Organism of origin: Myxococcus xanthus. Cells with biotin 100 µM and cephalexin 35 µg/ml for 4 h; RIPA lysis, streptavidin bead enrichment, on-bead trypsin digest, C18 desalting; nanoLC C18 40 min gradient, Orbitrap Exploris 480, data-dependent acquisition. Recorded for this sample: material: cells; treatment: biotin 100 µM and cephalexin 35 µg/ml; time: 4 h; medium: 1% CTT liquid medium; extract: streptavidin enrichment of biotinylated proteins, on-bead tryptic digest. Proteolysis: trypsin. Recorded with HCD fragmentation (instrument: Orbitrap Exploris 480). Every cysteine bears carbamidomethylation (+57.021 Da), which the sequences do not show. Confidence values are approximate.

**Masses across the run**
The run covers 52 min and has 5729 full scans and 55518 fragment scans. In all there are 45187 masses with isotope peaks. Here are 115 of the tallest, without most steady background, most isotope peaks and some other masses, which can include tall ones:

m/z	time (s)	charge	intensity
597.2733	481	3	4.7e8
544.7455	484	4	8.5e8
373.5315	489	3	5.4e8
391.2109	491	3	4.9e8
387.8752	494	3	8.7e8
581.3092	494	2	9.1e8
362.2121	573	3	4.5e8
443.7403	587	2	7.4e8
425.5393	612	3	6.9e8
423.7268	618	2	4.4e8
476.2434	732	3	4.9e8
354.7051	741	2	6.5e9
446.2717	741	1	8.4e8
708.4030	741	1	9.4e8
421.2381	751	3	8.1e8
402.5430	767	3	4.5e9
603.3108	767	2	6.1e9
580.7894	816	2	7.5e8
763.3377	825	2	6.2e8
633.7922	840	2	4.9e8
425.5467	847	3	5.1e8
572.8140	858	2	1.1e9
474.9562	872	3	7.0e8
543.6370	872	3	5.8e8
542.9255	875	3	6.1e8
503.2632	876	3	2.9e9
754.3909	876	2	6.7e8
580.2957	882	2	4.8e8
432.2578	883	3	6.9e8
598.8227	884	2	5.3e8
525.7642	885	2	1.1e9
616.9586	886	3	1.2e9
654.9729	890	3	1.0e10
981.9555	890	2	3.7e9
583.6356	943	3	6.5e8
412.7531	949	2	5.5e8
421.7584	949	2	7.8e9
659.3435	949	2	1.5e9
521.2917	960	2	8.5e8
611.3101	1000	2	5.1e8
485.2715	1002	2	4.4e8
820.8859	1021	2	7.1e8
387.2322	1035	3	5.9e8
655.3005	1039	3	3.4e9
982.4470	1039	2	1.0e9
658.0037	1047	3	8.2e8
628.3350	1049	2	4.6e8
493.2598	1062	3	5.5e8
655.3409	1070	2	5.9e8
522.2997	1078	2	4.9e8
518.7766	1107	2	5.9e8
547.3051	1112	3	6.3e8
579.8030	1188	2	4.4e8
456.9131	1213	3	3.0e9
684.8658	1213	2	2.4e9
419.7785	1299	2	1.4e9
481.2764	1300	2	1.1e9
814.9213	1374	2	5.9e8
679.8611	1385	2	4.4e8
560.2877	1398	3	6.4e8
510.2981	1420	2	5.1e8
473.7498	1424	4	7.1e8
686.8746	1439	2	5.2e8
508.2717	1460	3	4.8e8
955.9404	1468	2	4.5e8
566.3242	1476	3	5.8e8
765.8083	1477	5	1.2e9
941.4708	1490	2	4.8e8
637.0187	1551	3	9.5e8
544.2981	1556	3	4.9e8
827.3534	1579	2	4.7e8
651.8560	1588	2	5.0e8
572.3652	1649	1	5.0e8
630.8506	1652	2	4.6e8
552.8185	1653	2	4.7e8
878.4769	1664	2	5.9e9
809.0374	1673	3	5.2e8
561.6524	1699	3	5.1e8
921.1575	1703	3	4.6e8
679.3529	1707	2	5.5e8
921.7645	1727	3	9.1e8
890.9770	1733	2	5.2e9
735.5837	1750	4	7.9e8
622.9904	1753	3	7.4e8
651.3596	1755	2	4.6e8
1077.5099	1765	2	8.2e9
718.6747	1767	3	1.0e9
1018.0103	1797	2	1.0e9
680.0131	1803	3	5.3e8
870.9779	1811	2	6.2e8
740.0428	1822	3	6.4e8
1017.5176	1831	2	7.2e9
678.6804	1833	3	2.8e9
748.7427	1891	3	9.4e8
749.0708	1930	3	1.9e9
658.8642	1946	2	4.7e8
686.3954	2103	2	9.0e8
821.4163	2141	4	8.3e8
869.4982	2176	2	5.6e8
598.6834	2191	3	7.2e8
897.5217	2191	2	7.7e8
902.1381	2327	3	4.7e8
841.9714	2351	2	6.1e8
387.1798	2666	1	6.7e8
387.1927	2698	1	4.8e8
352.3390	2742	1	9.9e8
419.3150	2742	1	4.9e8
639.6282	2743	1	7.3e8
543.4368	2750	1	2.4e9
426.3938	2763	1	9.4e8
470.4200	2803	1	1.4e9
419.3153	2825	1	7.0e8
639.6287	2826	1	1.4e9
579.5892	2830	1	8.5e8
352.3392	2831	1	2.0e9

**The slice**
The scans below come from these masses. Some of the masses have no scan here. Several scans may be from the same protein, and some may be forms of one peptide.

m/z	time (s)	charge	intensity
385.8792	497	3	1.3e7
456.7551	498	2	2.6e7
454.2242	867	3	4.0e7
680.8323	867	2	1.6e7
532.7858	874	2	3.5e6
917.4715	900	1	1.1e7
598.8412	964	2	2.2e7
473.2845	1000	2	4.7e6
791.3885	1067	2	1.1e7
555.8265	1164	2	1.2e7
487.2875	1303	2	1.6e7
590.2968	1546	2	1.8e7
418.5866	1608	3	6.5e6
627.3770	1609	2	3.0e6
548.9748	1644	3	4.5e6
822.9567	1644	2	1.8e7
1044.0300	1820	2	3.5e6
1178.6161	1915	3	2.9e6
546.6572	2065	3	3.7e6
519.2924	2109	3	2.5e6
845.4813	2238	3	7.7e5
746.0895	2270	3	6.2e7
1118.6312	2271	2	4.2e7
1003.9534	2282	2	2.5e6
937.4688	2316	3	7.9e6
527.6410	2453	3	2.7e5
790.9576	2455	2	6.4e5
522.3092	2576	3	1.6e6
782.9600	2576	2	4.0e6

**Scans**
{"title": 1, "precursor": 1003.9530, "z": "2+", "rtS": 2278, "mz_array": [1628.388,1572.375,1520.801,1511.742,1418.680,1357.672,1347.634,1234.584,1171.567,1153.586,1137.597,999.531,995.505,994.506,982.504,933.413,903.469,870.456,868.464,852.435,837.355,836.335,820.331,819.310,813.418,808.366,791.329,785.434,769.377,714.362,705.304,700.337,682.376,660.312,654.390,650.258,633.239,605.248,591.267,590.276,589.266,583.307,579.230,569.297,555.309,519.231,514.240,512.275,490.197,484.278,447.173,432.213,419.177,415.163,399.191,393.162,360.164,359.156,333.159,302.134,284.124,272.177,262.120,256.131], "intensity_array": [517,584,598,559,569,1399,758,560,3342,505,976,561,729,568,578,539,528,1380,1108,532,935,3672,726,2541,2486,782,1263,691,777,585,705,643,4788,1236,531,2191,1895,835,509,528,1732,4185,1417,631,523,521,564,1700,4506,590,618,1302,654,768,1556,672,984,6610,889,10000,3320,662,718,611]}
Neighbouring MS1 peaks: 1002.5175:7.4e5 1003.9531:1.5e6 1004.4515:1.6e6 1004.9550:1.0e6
Match: ADMNFAWPTAEIAVMGPEG
Posterior probability: 90%
Other contenders: none found
Source protein: Propionyl-CoA carboxylase beta chain (pccB, Q1DDA0)
Peak labels:
- 262.120: int(NF)
- 284.124: y3-H2O
- 302.134: y3
- 333.159: int(NFA)
- 359.156: y4
- 393.162: int(MNF)
- 399.191: int(PTAE)
- 415.163: int(MGPE)
- 490.197: y5
- 512.275: int(PTAEI)
- 519.231: int(NFAW)
- 579.230: b5
- 583.307: int(PTAEIA)
- 589.266: y6
- 633.239: b6-NH3
- 650.258: b6
- 660.312: y7
- 819.310: b7-NH3
- 836.335: b7
- 1171.567: y12

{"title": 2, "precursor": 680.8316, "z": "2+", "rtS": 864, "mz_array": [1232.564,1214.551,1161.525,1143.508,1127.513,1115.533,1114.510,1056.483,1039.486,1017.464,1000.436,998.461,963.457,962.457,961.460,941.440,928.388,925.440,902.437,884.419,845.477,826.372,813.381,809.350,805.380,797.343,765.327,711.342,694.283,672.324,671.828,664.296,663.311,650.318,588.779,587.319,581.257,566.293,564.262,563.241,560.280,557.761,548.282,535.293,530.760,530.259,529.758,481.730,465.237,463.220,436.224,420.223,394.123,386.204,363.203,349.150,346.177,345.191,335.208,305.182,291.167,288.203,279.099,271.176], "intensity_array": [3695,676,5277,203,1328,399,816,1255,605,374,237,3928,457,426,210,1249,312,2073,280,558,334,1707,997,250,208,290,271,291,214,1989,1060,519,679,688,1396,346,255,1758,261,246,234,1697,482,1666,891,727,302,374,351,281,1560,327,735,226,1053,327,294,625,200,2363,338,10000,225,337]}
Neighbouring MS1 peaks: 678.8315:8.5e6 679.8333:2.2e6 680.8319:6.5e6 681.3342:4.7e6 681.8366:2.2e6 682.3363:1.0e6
Match: KAYGGAYDVMASK
Posterior probability: 99%
Other contenders: none found
Source protein: Propionyl-CoA carboxylase beta chain (pccB, Q1DDA0)
Peak labels:
- 279.099: int(YD)
- 305.182: y3
- 335.208: a3
- 345.191: b3-H2O
- 346.177: b3-NH3
- 349.150: int(AYGG)
- 363.203: b3
- 420.223: b4
- 436.224: y4
- 463.220: b9 2+
- 535.293: y5
- 548.282: b6
- 564.262: b11 2+
- 650.318: y6
- 671.828: precursor-H2O 2+
- 672.324: precursor-NH3 2+
- 711.342: b7
- 809.350: b8-NH3
- 813.381: y7
- 826.372: b8
- 884.419: y8
- 925.440: b9
- 941.440: y9
- 998.461: y10
- 1056.483: b10
- 1127.513: b11
- 1143.508: y11-H2O
- 1161.525: y11
- 1214.551: b12
- 1232.564: y12

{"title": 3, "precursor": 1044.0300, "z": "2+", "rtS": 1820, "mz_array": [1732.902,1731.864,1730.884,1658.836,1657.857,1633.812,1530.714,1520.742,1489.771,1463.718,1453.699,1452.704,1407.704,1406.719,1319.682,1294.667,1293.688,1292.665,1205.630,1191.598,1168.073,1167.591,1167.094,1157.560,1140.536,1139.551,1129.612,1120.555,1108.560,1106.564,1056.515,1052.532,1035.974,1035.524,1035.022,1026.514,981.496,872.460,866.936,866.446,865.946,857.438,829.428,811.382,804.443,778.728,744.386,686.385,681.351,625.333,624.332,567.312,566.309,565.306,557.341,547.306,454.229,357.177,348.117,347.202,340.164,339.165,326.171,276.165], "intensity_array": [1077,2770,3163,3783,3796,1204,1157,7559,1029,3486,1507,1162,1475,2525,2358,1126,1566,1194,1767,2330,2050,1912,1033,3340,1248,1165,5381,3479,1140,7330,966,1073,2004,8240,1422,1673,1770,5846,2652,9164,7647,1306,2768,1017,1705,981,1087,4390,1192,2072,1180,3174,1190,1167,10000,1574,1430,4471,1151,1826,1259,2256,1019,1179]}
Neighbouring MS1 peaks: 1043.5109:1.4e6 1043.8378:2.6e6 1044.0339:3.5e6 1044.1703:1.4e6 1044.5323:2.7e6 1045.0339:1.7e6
Match: IGADPLGGSNVAYWEPIATR
Posterior probability: 99%
Other contenders: none found
Source protein: Alpha-D-glucose phosphate-specific phosphoglucomutase (HNV28_26000, A0A7Y4IM13)
Peak labels:
- 276.165: y2
- 326.171: int(DPL)
- 339.165: b4-H2O
- 347.202: y3
- 357.177: b4
- 454.229: b5
- 557.341: y5
- 567.312: b6
- 624.332: b7
- 681.351: b8
- 686.385: y6
- 857.438: y16-NH3 2+
- 865.946: y16 2+
- 866.446: y16 2+ iso1
- 872.460: y7
- 981.496: b11
- 1035.022: precursor-H2O 2+
- 1035.524: y8
- 1052.532: b12
- 1106.564: y9
- 1205.630: y10
- 1319.682: y11
- 1406.719: y12
- 1463.718: y13
- 1520.742: y14
- 1530.714: b15
- 1633.812: y15
- 1730.884: y16
Looks chimeric with: NPQPINYDLTPSATYCYPEVASVGLTEK, 3+, precursor 1043.16. Ions: y5 547.306, y8 804.443, y11 1129.612, y12 1292.665, y13 1452.704

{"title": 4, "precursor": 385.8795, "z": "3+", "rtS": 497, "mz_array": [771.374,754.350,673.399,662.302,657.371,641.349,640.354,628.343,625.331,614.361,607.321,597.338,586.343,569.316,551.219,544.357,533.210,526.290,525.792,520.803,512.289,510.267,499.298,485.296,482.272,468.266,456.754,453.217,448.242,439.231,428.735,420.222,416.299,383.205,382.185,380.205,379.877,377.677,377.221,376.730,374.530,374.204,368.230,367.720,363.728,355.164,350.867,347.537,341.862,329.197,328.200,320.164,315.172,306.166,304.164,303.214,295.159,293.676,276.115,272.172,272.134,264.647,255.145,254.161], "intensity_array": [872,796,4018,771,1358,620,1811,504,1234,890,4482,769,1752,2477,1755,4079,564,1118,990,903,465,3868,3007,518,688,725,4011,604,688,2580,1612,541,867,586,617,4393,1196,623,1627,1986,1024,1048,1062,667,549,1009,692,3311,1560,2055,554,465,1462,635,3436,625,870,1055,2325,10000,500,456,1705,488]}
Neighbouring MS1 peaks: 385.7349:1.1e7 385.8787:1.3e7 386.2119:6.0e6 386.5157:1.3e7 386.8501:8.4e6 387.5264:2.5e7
Match: DKRQENLPR
Posterior probability: 99%
Other contenders: none found
Source protein: Propionyl-CoA carboxylase beta chain (pccB, Q1DDA0)
Peak labels:
- 254.161: y2-H2O
- 255.145: y2-NH3
- 264.647: b4 2+
- 272.172: y2
- 320.164: b5-H2O 2+
- 347.537: y8 3+
- 368.230: y3-NH3
- 377.677: b6-NH3 2+
- 379.877: precursor-H2O 3+
- 380.205: precursor-NH3 3+
- 383.205: b3-NH3
- 448.242: y7-NH3 2+
- 456.754: y7 2+
- 482.272: y4-NH3
- 499.298: y4
- 512.289: y8-NH3 2+
- 520.803: y8 2+
- 628.343: y5
- 754.350: b6-NH3
- 771.374: b6

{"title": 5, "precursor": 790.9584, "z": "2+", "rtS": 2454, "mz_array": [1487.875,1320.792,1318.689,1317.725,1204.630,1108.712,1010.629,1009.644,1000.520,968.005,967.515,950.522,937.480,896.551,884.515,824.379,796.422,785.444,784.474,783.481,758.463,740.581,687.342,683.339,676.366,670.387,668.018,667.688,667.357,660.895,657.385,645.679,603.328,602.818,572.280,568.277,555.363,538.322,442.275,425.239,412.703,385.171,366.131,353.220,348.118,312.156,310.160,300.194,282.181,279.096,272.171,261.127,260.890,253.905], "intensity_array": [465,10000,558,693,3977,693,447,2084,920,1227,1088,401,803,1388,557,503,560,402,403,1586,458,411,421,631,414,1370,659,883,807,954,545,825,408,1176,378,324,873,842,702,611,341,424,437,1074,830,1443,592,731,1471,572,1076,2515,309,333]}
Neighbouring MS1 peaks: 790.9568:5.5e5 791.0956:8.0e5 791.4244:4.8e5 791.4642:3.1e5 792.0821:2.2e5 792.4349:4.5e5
Match: LM(ox)PDVLLLDLGLPR
Posterior probability: 99%
Other contenders: none found
Source protein: DNA-binding response regulator, LuxR family (MXAN_4072, Q1D523)
Peak labels:
- 261.127: b2
- 272.171: y2
- 312.156: int(PDV)
- 425.239: int(PDVL)
- 442.275: y4
- 538.322: int(PDVLL)
- 555.363: y5
- 572.280: b5
- 660.895: y12 2+
- 667.357: b6-H2O
- 670.387: y6
- 783.481: y7
- 896.551: y8
- 1009.644: y9
- 1108.712: y10
- 1320.792: y12

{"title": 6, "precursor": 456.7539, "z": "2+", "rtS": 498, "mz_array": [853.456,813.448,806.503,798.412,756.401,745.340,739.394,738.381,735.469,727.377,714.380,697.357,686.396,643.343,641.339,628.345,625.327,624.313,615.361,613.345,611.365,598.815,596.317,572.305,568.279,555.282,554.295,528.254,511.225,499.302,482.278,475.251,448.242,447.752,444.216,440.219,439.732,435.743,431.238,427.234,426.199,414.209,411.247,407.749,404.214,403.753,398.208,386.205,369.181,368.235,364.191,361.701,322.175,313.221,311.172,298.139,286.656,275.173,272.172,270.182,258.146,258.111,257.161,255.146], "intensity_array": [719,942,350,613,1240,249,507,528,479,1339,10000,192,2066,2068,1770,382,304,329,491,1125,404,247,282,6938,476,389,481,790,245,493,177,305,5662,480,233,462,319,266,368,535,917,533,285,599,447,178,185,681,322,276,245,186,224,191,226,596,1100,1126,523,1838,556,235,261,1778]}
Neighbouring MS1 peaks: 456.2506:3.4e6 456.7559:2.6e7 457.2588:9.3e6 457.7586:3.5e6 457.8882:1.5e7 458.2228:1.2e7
Compared with scan 4, this peptide measures about 243.12 Da lighter. Shared peaks include scan 4's y2, y4 and y5. Moved by the same mass: scan 4's b6 to 528.254 (b4 here).
Match: RQENLPR
Posterior probability: 99%
Other contenders: none found
Source protein: Propionyl-CoA carboxylase beta chain (pccB, Q1DDA0)
Peak labels:
- 255.146: y2-NH3
- 272.172: y2
- 368.235: y3-NH3
- 414.209: b3
- 447.752: precursor-H2O 2+
- 448.242: precursor-NH3 2+
- 482.278: y4-NH3
- 499.302: y4
- 511.225: b4-NH3
- 528.254: b4
- 613.345: a5
- 624.313: b5-NH3
- 628.345: y5
- 641.339: b5
- 756.401: y6

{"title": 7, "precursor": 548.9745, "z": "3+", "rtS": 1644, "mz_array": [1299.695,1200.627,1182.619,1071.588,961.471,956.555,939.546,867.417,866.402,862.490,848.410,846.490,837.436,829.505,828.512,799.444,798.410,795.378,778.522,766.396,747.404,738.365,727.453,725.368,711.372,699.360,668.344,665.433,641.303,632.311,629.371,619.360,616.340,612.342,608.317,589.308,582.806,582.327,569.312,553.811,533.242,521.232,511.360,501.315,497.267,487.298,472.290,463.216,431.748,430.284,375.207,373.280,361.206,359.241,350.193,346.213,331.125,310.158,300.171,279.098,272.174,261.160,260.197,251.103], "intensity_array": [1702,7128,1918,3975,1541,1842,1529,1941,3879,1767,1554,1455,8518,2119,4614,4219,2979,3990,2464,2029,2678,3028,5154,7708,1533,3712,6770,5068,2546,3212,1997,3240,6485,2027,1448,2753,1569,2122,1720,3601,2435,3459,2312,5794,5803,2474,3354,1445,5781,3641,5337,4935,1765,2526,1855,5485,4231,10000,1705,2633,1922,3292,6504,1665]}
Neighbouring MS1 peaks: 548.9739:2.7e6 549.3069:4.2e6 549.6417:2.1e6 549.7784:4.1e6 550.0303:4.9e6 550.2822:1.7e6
Match: VFVVEDQTK(bio)ILK
Posterior probability: 90%
Other contenders: none found
Source protein: DNA-binding response regulator, LuxR family (MXAN_4072, Q1D523)
Peak labels:
- 260.197: y2
- 346.213: b3
- 373.280: y3
- 569.312: int(TK(bio)I)
- 727.453: y4
- 956.555: y6
- 1071.588: y7
- 1182.619: y8-H2O
- 1200.627: y8
- 1299.695: y9

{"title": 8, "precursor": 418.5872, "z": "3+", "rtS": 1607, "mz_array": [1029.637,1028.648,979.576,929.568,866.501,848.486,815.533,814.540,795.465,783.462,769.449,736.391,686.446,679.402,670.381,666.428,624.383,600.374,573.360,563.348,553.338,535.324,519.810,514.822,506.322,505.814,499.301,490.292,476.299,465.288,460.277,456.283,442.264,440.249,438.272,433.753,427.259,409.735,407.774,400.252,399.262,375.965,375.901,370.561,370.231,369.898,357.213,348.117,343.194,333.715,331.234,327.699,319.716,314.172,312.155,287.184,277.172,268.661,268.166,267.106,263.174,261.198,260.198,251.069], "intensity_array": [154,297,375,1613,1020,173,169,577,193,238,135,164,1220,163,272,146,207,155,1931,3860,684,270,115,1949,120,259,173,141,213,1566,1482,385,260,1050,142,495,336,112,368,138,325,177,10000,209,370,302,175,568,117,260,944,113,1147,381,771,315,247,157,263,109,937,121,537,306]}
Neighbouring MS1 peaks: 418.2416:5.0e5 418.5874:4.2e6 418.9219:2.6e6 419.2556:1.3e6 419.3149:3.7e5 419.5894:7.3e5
Match: GAPVDKIIEAIK
Posterior probability: 99%
Other contenders: none found
Source protein: DNA-binding response regulator, LuxR family (MXAN_4072, Q1D523)
Peak labels:
- 260.198: y2
- 268.166: int(APV)
- 287.184: y5 2+
- 312.155: int(PVD)
- 314.172: int(IEA)
- 331.234: y3
- 357.213: int(DKI)
- 375.901: y10 3+
- 399.262: y7-NH3 2+
- 407.774: y7 2+
- 427.259: int(IIEA)
- 440.249: int(PVDK)
- 442.264: y4-H2O
- 456.283: y8-H2O 2+
- 460.277: y4
- 465.288: y8 2+
- 505.814: y9-H2O 2+
- 514.822: y9 2+
- 553.338: int(PVDKI)
- 563.348: y10 2+
- 573.360: y5
- 686.446: y6
- 814.540: y7
- 929.568: y8

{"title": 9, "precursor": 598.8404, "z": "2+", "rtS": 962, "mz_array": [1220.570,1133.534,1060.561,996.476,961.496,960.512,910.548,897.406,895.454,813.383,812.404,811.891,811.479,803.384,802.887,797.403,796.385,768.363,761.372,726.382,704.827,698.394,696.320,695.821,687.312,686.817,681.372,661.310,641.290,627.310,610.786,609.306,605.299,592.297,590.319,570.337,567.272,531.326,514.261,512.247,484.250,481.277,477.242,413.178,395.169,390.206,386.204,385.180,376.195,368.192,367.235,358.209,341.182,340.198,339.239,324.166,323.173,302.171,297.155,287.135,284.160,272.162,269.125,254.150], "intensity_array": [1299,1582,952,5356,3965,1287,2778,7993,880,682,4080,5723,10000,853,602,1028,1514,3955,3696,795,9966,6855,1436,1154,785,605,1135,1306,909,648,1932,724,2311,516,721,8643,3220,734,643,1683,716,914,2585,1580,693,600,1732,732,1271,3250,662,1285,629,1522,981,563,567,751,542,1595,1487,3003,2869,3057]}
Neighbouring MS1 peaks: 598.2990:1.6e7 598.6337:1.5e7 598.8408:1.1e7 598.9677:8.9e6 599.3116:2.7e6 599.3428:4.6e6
Match: AGGTVIQPNLAR
Posterior probability: 90%
Other contenders: none found
Source protein: DNA-binding response regulator, LuxR family (MXAN_4072, Q1D523)
Peak labels:
- 269.125: b4-H2O
- 287.135: b4
- 358.209: a5
- 368.192: b5-H2O
- 386.204: b5
- 481.277: b6-H2O
- 570.337: y5
- 681.372: y6-NH3
- 698.394: y6
- 811.479: y7
- 910.548: y8
Looks chimeric with: GITISTSHVEYQTSNR, 3+, precursor 598.30. Ions: b3 272.162, y3 376.195, y4 477.242, y5 605.299, y6 768.363, y7 897.406, y8 996.476, y9 1133.534, y10 1220.570

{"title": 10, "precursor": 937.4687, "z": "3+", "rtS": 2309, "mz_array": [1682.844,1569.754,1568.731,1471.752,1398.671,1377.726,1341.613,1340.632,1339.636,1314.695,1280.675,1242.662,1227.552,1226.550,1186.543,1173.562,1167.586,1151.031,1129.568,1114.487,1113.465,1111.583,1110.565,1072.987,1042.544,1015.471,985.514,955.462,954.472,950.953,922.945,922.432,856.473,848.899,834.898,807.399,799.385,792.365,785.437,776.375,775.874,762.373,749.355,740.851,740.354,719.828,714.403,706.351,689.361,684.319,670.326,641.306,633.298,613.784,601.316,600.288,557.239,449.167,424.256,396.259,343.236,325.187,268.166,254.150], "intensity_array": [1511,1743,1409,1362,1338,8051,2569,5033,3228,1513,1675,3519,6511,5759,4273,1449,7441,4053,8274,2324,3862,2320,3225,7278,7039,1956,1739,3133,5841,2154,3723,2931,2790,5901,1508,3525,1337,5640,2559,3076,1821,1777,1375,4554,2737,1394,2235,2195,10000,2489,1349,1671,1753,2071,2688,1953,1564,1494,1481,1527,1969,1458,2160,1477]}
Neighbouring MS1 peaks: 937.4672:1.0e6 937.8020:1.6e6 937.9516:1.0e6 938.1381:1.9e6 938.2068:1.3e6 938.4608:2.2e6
Match: LFENHPEMDIIGTALSGEAALEEVPK
Posterior probability: 99%
Other contenders: none found
Source protein: DNA-binding response regulator, LuxR family (MXAN_4072, Q1D523)
Peak labels:
- 343.236: y3
- 557.239: b9 2+
- 601.316: y5
- 613.784: b10 2+
- 641.306: b5
- 670.326: b11 2+
- 714.403: y6
- 740.354: b13-H2O 2+
- 740.851: b13-NH3 2+
- 749.355: b13 2+
- 775.874: b14-H2O 2+
- 776.375: b14-NH3 2+
- 785.437: y7
- 856.473: y8
- 985.514: y9
- 1042.544: y10
- 1111.583: y11-H2O
- 1113.465: b9
- 1129.568: y11
- 1226.550: b10
- 1227.552: b10 iso1
- 1242.662: y12
- 1339.636: b11
- 1340.632: y25-NH3 2+
- 1471.752: y15
- 1568.731: b14
Looks chimeric with: M(ox)ALHYAEEHLGVTDIFGEDVGAPLGGVFTCTQGLK, 4+, precursor 937.95. Ions: y6 706.351, y7 807.399, y8 954.472, y10 1110.565, y11 1167.586, y13 1377.726

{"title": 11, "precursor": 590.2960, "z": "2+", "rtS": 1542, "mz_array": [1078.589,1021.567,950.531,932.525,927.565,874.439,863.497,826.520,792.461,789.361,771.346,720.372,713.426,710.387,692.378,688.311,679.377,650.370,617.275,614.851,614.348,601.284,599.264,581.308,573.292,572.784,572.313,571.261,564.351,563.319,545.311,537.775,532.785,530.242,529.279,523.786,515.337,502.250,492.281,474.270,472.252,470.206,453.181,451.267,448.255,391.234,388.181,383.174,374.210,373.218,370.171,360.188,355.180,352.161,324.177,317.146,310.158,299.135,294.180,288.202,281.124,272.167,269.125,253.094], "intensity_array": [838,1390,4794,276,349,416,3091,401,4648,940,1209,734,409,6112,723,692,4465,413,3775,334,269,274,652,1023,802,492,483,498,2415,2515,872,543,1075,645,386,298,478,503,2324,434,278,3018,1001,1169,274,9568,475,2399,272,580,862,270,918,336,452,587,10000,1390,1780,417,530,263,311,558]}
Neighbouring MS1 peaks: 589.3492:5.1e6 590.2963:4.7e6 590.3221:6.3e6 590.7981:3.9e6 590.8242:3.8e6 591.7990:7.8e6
Match: DK(bio)FATPFK
Posterior probability: 90%
Other contenders: none found
Source protein: Propionyl-CoA carboxylase beta chain (pccB, Q1DDA0)
Peak labels:
- 294.180: y2
- 374.210: y3-NH3
- 391.234: y3
- 453.181: b2-NH3
- 470.206: b2
- 474.270: y4-H2O
- 492.281: y4
- 502.250: int(K(bio)F)
- 532.785: y7 2+
- 545.311: y5-H2O
- 563.319: y5
- 599.264: b3-H2O
- 617.275: b3
- 688.311: b4
- 692.378: y6-H2O
- 710.387: y6
- 771.346: b5-H2O
- 789.361: b5

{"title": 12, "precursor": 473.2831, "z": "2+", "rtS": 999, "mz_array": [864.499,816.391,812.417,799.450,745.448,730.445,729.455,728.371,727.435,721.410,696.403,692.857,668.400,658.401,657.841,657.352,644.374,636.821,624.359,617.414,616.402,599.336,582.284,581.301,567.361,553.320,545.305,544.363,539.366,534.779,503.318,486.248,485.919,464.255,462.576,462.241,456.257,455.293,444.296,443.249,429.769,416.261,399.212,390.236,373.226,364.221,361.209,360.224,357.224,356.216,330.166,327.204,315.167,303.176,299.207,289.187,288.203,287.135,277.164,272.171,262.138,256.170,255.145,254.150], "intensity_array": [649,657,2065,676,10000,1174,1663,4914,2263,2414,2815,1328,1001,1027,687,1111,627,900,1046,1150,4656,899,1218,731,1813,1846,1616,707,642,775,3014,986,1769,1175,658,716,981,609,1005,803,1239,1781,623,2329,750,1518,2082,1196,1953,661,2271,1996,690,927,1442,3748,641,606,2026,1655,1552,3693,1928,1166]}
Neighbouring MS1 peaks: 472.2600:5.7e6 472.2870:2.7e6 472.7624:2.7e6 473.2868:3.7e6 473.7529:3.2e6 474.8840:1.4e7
Match: SLELLKDK
Posterior probability: 99%
Other contenders: none found
Source protein: Propionyl-CoA carboxylase beta chain (pccB, Q1DDA0)
Peak labels:
- 262.138: y2
- 330.166: b3
- 356.216: int(LEL)
- 364.221: y6-H2O 2+
- 373.226: y6 2+
- 390.236: y3
- 429.769: y7 2+
- 443.249: b4
- 503.318: y4
- 616.402: y5
- 727.435: y6-H2O
- 745.448: y6
- 799.450: b7
Looks chimeric with: SRLPLEPAHIQR, 3+, precursor 472.94. Ions: y2 303.176, b3 357.224, y3 416.261, y4 553.320, b5 567.361, y5 624.359, b6 696.403, y6 721.410

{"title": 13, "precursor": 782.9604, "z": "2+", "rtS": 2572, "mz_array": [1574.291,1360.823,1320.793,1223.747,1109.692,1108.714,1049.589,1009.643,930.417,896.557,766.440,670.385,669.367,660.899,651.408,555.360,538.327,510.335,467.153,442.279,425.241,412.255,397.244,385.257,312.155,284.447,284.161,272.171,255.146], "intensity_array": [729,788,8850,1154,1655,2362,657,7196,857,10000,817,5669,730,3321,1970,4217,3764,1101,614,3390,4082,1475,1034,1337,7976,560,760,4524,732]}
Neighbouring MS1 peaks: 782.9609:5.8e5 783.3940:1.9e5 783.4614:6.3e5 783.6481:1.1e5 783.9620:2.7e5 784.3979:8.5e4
Compared with scan 5, this peptide measures about 16.00 Da lighter. Recurring here: scan 5's y4, y5, y6, y8, y9, y10, y12 and y12 2+.
Match: LMPDVLLLDLGLPR
Posterior probability: 99%
Other contenders: none found
Source protein: DNA-binding response regulator, LuxR family (MXAN_4072, Q1D523)
Peak labels:
- 255.146: y2-NH3
- 272.171: y2
- 312.155: int(PDV)
- 385.257: y3
- 425.241: int(PDVL)
- 442.279: y4
- 538.327: int(PDVLL)
- 555.360: y5
- 651.408: int(PDVLLL)
- 660.899: y12 2+
- 669.367: b6
- 670.385: y6
- 766.440: y7-NH3
- 896.557: y8
- 1009.643: y9
- 1108.714: y10
- 1223.747: y11
- 1320.793: y12

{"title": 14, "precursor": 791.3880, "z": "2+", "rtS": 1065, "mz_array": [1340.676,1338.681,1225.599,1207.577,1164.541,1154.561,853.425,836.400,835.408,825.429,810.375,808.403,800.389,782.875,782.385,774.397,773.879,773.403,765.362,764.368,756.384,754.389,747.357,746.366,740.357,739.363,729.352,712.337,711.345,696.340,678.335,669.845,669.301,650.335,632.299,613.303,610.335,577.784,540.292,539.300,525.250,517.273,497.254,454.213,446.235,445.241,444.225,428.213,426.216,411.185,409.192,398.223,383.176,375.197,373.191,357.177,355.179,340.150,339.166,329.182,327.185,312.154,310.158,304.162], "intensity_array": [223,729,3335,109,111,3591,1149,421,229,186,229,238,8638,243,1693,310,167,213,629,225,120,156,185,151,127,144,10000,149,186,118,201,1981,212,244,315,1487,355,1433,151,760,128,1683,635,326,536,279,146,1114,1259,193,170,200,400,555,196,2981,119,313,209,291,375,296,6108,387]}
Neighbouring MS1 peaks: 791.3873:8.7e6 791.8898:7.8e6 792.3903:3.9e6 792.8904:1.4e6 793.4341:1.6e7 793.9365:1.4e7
Match: NELAK(bio)APDAAAER
Posterior probability: 90%
Other contenders: none found
Source protein: Propionyl-CoA carboxylase beta chain (pccB, Q1DDA0)
Peak labels:
- 304.162: y2
- 329.182: a3
- 339.166: b3-H2O
- 340.150: b3-NH3
- 357.177: b3
- 375.197: y3
- 398.223: int(AK(bio)-CO)
- 411.185: b4-NH3
- 426.216: int(AK(bio))
- 428.213: b4
- 446.235: y4
- 497.254: int(AK(bio)A)
- 517.273: y5
- 539.300: int(LAK(bio))
- 577.784: y9 2+
- 610.335: int(LAK(bio)A)
- 613.303: y10 2+
- 632.299: y6
- 669.845: y11 2+
- 711.345: y7-H2O
- 729.352: y7
- 754.389: a5
- 764.368: b5-H2O
- 765.362: b5-NH3
- 782.385: b5
- 782.875: precursor-NH3 2+
- 800.389: y8
- 825.429: a6
- 835.408: b6-H2O
- 836.400: b6-NH3
- 853.425: b6
- 1154.561: y9
- 1207.577: b10
- 1225.599: y10
- 1338.681: y11

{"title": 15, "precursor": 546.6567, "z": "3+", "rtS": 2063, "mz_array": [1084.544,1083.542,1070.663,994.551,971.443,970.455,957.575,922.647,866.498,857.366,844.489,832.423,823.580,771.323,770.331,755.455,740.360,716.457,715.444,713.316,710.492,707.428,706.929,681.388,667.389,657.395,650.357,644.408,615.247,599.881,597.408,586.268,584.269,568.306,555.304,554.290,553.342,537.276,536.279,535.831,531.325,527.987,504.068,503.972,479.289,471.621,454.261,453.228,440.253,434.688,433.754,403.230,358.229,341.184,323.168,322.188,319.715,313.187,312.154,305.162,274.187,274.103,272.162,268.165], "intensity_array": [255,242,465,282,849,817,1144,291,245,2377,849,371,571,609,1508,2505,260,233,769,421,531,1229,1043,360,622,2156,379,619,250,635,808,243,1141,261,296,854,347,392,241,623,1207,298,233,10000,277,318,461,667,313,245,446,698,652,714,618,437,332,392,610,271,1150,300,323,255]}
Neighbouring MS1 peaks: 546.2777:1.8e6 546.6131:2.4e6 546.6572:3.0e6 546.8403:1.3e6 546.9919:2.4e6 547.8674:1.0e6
Relative to scan 8, the neutral mass is about 384.21 Da heavier. Moved by the same mass, divided by the ion's charge: scan 8's y2 to 644.408 (y5 here), y3 to 715.444 (y6 here), y4 to 844.489 (y7 here), y5 to 957.575 (y8 here), y5 2+ to 479.289 (y8 2+ here).
Match: GAPVDKIIEAIKEVR
Posterior probability: 99%
Other contenders: none found
Source protein: DNA-binding response regulator, LuxR family (MXAN_4072, Q1D523)
Peak labels:
- 268.165: int(APV)
- 274.187: y2
- 312.154: int(PVD)
- 358.229: y6 2+
- 403.230: y3
- 440.253: int(PVDK)
- 471.621: y12 3+
- 479.289: y8 2+
- 503.972: y13 3+
- 531.325: y4
- 535.831: y9 2+
- 568.306: b6
- 599.881: y10 2+
- 644.408: y5
- 657.395: y11 2+
- 681.388: b7
- 706.929: y12 2+
- 707.428: y12 2+ iso1
- 715.444: y6
- 755.455: y13 2+
- 844.489: y7
- 957.575: y8
- 994.551: b10
- 1070.663: y9
Looks chimeric with: VNPGSVILSGEMMFR, 3+, precursor 546.28. Ions: y2 322.188, y3 453.228, b6 554.290, y4 584.269, y5 713.316, y6 770.331, y7 857.366

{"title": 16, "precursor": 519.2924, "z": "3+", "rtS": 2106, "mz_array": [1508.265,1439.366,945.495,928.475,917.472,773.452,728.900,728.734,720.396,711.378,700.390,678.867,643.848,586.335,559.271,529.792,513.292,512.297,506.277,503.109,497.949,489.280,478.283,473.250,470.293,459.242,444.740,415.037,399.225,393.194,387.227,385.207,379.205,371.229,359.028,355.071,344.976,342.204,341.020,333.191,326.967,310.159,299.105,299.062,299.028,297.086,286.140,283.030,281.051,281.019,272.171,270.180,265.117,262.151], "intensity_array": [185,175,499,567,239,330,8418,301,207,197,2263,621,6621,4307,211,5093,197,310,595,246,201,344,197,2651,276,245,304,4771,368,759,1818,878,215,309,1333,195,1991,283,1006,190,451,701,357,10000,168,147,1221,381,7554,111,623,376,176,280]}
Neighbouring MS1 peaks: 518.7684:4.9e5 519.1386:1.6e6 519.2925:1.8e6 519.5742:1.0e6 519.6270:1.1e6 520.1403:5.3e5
Match: VGLDIIGDMLTRPR
Posterior probability: 99%
Other contenders: none found
Source protein: Peptidase M16 (BHS09_25260, A0AAE6G3J9)
Peak labels:
- 270.180: b3
- 272.171: y2
- 286.140: int(GLD)
- 342.204: int(LDI)
- 385.207: b4
- 387.227: y6 2+
- 399.225: int(GLDI)
- 444.740: y7 2+
- 473.250: y8 2+
- 512.297: y4-NH3
- 513.292: precursor-H2O 3+
- 529.792: y9 2+
- 586.335: y10 2+
- 643.848: y11 2+
- 700.390: y12 2+
- 728.900: y13 2+
- 773.452: y6
- 928.475: y8-NH3
- 945.495: y8

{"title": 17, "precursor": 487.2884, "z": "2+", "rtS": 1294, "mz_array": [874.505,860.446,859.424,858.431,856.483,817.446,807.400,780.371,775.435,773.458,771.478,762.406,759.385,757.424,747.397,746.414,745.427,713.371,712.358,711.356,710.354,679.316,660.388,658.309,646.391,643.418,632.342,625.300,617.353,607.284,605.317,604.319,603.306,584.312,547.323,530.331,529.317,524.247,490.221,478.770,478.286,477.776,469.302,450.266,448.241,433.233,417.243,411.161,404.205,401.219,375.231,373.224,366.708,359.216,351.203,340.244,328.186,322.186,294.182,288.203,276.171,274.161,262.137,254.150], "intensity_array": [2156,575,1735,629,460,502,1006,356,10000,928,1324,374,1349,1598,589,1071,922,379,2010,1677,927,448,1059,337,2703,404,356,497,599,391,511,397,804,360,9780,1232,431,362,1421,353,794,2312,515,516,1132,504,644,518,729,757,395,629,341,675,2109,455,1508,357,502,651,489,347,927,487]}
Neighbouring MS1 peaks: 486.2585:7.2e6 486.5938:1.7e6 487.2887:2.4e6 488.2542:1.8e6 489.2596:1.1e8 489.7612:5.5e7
Match: VVEVPVGFK
Posterior probability: 99%
Other contenders: none found
Source protein: Alpha-D-glucose phosphate-specific phosphoglucomutase (HNV28_26000, A0A7Y4IM13)
Peak labels:
- 254.150: int(PVG)
- 274.161: y5 2+
- 276.171: y2-H2O
- 294.182: y2
- 328.186: b3
- 351.203: y3
- 401.219: int(PVGF)
- 450.266: y4
- 478.286: precursor-H2O 2+
- 478.770: precursor-NH3 2+
- 547.323: y5
- 646.391: y6
- 757.424: y7-H2O
- 775.435: y7
- 856.483: y8-H2O
- 874.505: y8

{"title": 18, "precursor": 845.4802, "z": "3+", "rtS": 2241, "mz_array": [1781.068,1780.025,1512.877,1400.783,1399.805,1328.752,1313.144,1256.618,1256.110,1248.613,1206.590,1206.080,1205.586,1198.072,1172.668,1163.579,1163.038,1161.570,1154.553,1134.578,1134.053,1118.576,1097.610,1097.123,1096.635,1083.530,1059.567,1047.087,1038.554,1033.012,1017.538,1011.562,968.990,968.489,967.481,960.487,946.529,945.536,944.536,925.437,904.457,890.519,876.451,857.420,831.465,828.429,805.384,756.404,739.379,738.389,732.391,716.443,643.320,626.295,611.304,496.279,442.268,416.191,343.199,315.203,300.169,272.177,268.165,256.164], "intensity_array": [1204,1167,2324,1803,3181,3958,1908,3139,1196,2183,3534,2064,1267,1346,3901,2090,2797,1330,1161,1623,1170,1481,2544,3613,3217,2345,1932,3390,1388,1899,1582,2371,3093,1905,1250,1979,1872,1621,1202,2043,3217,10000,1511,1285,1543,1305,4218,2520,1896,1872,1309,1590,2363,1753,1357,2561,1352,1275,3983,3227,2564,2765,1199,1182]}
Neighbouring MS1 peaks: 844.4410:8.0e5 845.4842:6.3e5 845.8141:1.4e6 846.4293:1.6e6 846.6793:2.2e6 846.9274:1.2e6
Match: SVGVVANQPAVLAGVLDIDASIKAAR
Posterior probability: 90%
Other contenders: none found
Source protein: Propionyl-CoA carboxylase beta chain (pccB, Q1DDA0)
Peak labels:
- 256.164: int(VGV)
- 268.165: int(PAV)
- 300.169: y3-NH3
- 315.203: a4
- 343.199: b4
- 442.268: b5
- 716.443: y7
- 738.389: b8-NH3
- 831.465: y8
- 890.519: y18 2+
- 944.536: y9
- 945.536: y19-H2O 2+
- 1011.562: y20 2+
- 1047.087: y21 2+
- 1059.567: y10
- 1096.635: y22 2+
- 1172.668: y11
- 1328.752: y13
- 1399.805: y14
- 1512.877: y15
- 1780.025: y18

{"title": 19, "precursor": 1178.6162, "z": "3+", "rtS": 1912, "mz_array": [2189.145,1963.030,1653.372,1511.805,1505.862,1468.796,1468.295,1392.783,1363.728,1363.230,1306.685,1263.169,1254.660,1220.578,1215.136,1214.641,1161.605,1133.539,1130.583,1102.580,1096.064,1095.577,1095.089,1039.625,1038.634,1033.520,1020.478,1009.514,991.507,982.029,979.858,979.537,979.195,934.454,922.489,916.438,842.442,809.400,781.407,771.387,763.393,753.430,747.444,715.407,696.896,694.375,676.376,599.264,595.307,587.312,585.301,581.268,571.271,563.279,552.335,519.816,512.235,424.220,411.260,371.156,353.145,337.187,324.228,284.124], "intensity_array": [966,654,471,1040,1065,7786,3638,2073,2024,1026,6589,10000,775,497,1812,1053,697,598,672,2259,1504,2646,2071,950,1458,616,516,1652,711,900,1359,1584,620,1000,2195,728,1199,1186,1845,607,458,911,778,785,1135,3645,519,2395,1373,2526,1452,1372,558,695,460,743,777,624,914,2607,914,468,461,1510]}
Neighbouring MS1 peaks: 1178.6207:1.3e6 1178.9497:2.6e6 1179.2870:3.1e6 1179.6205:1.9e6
Match: VEPDASPLISPPAAPEPSASDLPQEPLLKPLSDR
Posterior probability: 90%
Other contenders: none found
Source protein: DNA-binding response regulator, LuxR family (MXAN_4072, Q1D523)
Peak labels:
- 284.124: int(PDA)
- 324.228: int(PLI)
- 337.187: int(PPAA)
- 371.156: int(PDAS)
- 411.260: int(SPLI)
- 512.235: b5
- 519.816: y9 2+
- 563.279: int(PPAAPE)
- 571.271: a6
- 581.268: b6-H2O
- 587.312: y5
- 599.264: b6
- 696.896: y12 2+
- 715.407: y6
- 753.430: y13 2+
- 781.407: a8
- 809.400: b8
- 922.489: b9
- 982.029: y18 2+
- 991.507: b10-H2O
- 1009.514: b10
- 1038.634: y9
- 1095.089: y20 2+
- 1102.580: y32 3+
- 1130.583: y21 2+
- 1214.641: y23 2+
- 1215.136: y23 2+ iso1
- 1254.660: y24-NH3 2+
- 1263.169: y24 2+
- 1306.685: y25 2+
- 1363.230: y26 2+
- 1363.728: y26 2+ iso1
- 1392.783: y12
- 1468.295: y28 2+
- 1468.796: y28 2+ iso1
- 1505.862: y13
- 1511.805: y29 2+
- 1653.372: y32 2+
- 1963.030: y18
- 2189.145: y20

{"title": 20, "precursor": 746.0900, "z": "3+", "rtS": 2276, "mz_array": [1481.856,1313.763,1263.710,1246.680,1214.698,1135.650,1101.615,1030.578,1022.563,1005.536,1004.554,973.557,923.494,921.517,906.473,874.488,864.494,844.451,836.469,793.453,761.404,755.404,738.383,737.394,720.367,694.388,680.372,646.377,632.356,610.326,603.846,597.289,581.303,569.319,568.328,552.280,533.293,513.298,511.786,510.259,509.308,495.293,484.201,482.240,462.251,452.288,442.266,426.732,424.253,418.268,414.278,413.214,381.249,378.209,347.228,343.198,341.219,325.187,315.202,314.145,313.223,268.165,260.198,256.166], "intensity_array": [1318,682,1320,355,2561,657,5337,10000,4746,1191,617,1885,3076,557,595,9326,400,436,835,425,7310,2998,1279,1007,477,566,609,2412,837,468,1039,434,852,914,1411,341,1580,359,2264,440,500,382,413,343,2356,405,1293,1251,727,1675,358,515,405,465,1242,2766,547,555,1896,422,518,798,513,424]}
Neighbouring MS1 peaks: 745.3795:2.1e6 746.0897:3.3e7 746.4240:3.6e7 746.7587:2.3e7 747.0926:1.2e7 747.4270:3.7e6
Compared with scan 18, the neutral mass is about 298.17 Da lighter. Recurring here: that scan's b4 and b5. Moved by the same mass: that scan's y7 to 418.268 (y4 here), y8 to 533.293 (y5 here), y9 to 646.377 (y6 here), y10 to 761.404 (y7 here), y11 to 874.488 (y8 here).
Match: SVGVVANQPAVLAGVLDIDASIK
Posterior probability: 99%
Other contenders: none found
Source protein: Propionyl-CoA carboxylase beta chain (pccB, Q1DDA0)
Peak labels:
- 256.166: int(VGV)
- 260.198: y2
- 268.165: int(PAV)
- 314.145: int(ANQ)
- 315.202: a4
- 325.187: b4-H2O
- 341.219: int(VLAG)
- 343.198: b4
- 347.228: y3
- 381.249: int(PAVL)
- 413.214: int(VANQ)
- 418.268: y4
- 424.253: b5-H2O
- 442.266: b5
- 452.288: int(PAVLA)
- 495.293: b6-H2O
- 509.308: int(PAVLAG)
- 513.298: b6
- 533.293: y5
- 610.326: b7-NH3
- 646.377: y6
- 737.394: b8-H2O
- 738.383: b8-NH3
- 755.404: b8
- 761.404: y7
- 874.488: y8
- 906.473: b10-NH3
- 923.494: b10
- 973.557: y9
- 1004.554: b11-H2O
- 1005.536: b11-NH3
- 1022.563: b11
- 1030.578: y10
- 1101.615: y11
- 1135.650: b12
- 1214.698: y12
- 1246.680: b14-NH3
- 1263.710: b14
- 1313.763: y13
- 1481.856: y15

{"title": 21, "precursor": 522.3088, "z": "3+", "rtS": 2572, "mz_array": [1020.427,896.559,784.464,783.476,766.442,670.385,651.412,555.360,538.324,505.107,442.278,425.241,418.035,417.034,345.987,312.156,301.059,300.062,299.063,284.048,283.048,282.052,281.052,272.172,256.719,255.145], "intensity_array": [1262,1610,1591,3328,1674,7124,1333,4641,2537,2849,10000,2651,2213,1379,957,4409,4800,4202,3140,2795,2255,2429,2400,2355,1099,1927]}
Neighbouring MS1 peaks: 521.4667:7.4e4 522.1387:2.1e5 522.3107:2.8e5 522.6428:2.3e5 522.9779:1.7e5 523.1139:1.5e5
The same neutral mass as scan 13, in a different charge state and at about the same time. Recurring here: that scan's y2, y4, y5, y6 and y8.
Match: LMPDVLLLDLGLPR
Posterior probability: 90%
Other contenders: none found
Source protein: DNA-binding response regulator, LuxR family (MXAN_4072, Q1D523)
Peak labels:
- 255.145: y2-NH3
- 272.172: y2
- 312.156: int(PDV)
- 425.241: int(PDVL)
- 442.278: y4
- 538.324: y5-NH3
- 555.360: y5
- 651.412: int(PDVLLL)
- 670.385: y6
- 766.442: y7-NH3
- 783.476: y7
- 896.559: y8

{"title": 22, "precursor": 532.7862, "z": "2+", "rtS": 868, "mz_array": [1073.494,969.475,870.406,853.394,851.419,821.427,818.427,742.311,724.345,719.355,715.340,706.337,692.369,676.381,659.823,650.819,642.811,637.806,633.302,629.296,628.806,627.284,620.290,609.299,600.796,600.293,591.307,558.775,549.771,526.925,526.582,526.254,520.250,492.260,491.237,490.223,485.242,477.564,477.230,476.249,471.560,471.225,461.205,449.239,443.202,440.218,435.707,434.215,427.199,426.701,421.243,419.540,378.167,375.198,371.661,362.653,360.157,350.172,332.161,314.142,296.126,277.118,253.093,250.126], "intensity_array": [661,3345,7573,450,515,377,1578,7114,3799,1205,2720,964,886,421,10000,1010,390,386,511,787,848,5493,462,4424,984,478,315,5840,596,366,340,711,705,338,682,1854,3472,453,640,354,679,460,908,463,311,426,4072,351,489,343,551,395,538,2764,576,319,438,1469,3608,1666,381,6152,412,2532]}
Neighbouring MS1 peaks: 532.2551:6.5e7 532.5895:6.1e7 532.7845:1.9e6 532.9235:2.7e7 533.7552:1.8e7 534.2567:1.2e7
Compared with scan 7, this peptide measures about 580.34 Da lighter. Moved by the same mass: scan 7's y7 to 491.237 (y4 here), y8 to 620.290 (y5 here), y9 to 719.355 (y6 here).
Match: VFVVEDQTK
Posterior probability: 90%
Other contenders: none found
Source protein: DNA-binding response regulator, LuxR family (MXAN_4072, Q1D523)
Peak labels:
- 491.237: y4
- 620.290: y5
- 719.355: y6
- 818.427: y7
Looks chimeric with: FETTFVKDHDEAR, 3+, precursor 532.26. Ions: b2 277.118, y3 375.198, b3 378.167, y4 490.223, y5 627.284, y6 742.311, y7 870.406, y8 969.475

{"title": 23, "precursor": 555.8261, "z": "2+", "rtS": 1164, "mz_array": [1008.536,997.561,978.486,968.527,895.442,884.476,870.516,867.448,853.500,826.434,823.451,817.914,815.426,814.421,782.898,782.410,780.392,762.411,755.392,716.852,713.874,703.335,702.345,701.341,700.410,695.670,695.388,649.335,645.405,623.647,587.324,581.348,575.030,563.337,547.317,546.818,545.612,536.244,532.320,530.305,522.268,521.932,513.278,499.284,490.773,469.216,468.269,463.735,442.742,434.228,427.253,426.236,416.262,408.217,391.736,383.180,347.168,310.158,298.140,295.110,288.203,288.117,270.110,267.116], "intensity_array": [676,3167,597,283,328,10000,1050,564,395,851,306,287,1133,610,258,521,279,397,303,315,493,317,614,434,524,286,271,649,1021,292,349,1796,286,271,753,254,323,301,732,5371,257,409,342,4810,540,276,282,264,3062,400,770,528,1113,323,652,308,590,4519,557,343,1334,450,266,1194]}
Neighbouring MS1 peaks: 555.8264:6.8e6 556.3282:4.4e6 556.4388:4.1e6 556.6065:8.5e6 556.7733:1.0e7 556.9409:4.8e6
Match: ILK(bio)NQLR
Posterior probability: 90%
Other contenders: none found
Source protein: DNA-binding response regulator, LuxR family (MXAN_4072, Q1D523)
Peak labels:
- 288.203: y2
- 416.262: y3
- 434.228: y5-NH3 2+
- 442.742: y5 2+
- 490.773: y6-NH3 2+
- 499.284: y6 2+
- 513.278: y4-NH3
- 530.305: y4
- 546.818: precursor-H2O 2+
- 547.317: precursor-NH3 2+
- 563.337: b3-H2O
- 581.348: b3
- 695.388: b4
- 823.451: b5
- 867.448: y5-NH3
- 884.476: y5
- 997.561: y6

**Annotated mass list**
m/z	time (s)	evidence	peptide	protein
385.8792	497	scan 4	DKRQENLPR	pccB
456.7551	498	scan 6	RQENLPR	pccB
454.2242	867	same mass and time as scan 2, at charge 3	KAYGGAYDVMASK	pccB
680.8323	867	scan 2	KAYGGAYDVMASK	pccB
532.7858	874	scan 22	VFVVEDQTK	DNA-binding response regulator, LuxR family (Q1D523)
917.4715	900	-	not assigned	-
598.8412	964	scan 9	AGGTVIQPNLAR	DNA-binding response regulator, LuxR family (Q1D523)
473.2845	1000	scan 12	SLELLKDK	pccB
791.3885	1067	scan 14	NELAK(bio)APDAAAER	pccB
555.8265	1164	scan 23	ILK(bio)NQLR	DNA-binding response regulator, LuxR family (Q1D523)
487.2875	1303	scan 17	VVEVPVGFK	Alpha-D-glucose phosphate-specific phosphoglucomutase (A0A7Y4IM13)
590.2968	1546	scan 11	DK(bio)FATPFK	pccB
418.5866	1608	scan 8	GAPVDKIIEAIK	DNA-binding response regulator, LuxR family (Q1D523)
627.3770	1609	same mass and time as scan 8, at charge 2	GAPVDKIIEAIK	DNA-binding response regulator, LuxR family (Q1D523)
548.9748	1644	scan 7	VFVVEDQTK(bio)ILK	DNA-binding response regulator, LuxR family (Q1D523)
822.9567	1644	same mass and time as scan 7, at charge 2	VFVVEDQTK(bio)ILK	DNA-binding response regulator, LuxR family (Q1D523)
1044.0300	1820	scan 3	IGADPLGGSNVAYWEPIATR	Alpha-D-glucose phosphate-specific phosphoglucomutase (A0A7Y4IM13)
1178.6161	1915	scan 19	VEPDASPLISPPAAPEPSASDLPQEPLLKPLSDR	DNA-binding response regulator, LuxR family (Q1D523)
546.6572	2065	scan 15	GAPVDKIIEAIKEVR	DNA-binding response regulator, LuxR family (Q1D523)
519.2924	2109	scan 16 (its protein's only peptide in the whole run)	VGLDIIGDMLTRPR	Peptidase M16 (A0AAE6G3J9) (rests on one peptide)
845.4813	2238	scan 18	SVGVVANQPAVLAGVLDIDASIKAAR	pccB
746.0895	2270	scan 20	SVGVVANQPAVLAGVLDIDASIK	pccB
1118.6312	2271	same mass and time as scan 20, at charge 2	SVGVVANQPAVLAGVLDIDASIK	pccB
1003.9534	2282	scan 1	ADMNFAWPTAEIAVMGPEG	pccB
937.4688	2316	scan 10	LFENHPEMDIIGTALSGEAALEEVPK	DNA-binding response regulator, LuxR family (Q1D523)
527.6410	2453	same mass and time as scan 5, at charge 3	LM(ox)PDVLLLDLGLPR	DNA-binding response regulator, LuxR family (Q1D523)
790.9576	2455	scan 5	LM(ox)PDVLLLDLGLPR	DNA-binding response regulator, LuxR family (Q1D523)
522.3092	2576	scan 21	LMPDVLLLDLGLPR	DNA-binding response regulator, LuxR family (Q1D523)
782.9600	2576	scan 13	LMPDVLLLDLGLPR	DNA-binding response regulator, LuxR family (Q1D523)

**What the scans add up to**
- Scans 1, 2, 4, 6, 11, 12, 14, 18 and 20: 9 peptides of Propionyl-CoA carboxylase beta chain (pccB, Q1DDA0). These scans cover residues 324-349, 406-418, 422-440, 448-460, 469-476 and 499-513 of its 520 residues.
- Scans 3 and 17: 2 peptides of Alpha-D-glucose phosphate-specific phosphoglucomutase (HNV28_26000, A0A7Y4IM13). These scans cover residues 229-248 and 365-373 of its 545 residues.
- Scans 5, 7, 8, 9, 10, 13, 15, 19, 21, 22 and 23: 9 peptides of DNA-binding response regulator, LuxR family (MXAN_4072, Q1D523). These scans cover residues 19-74, 120-146 and 154-187 of its 246 residues.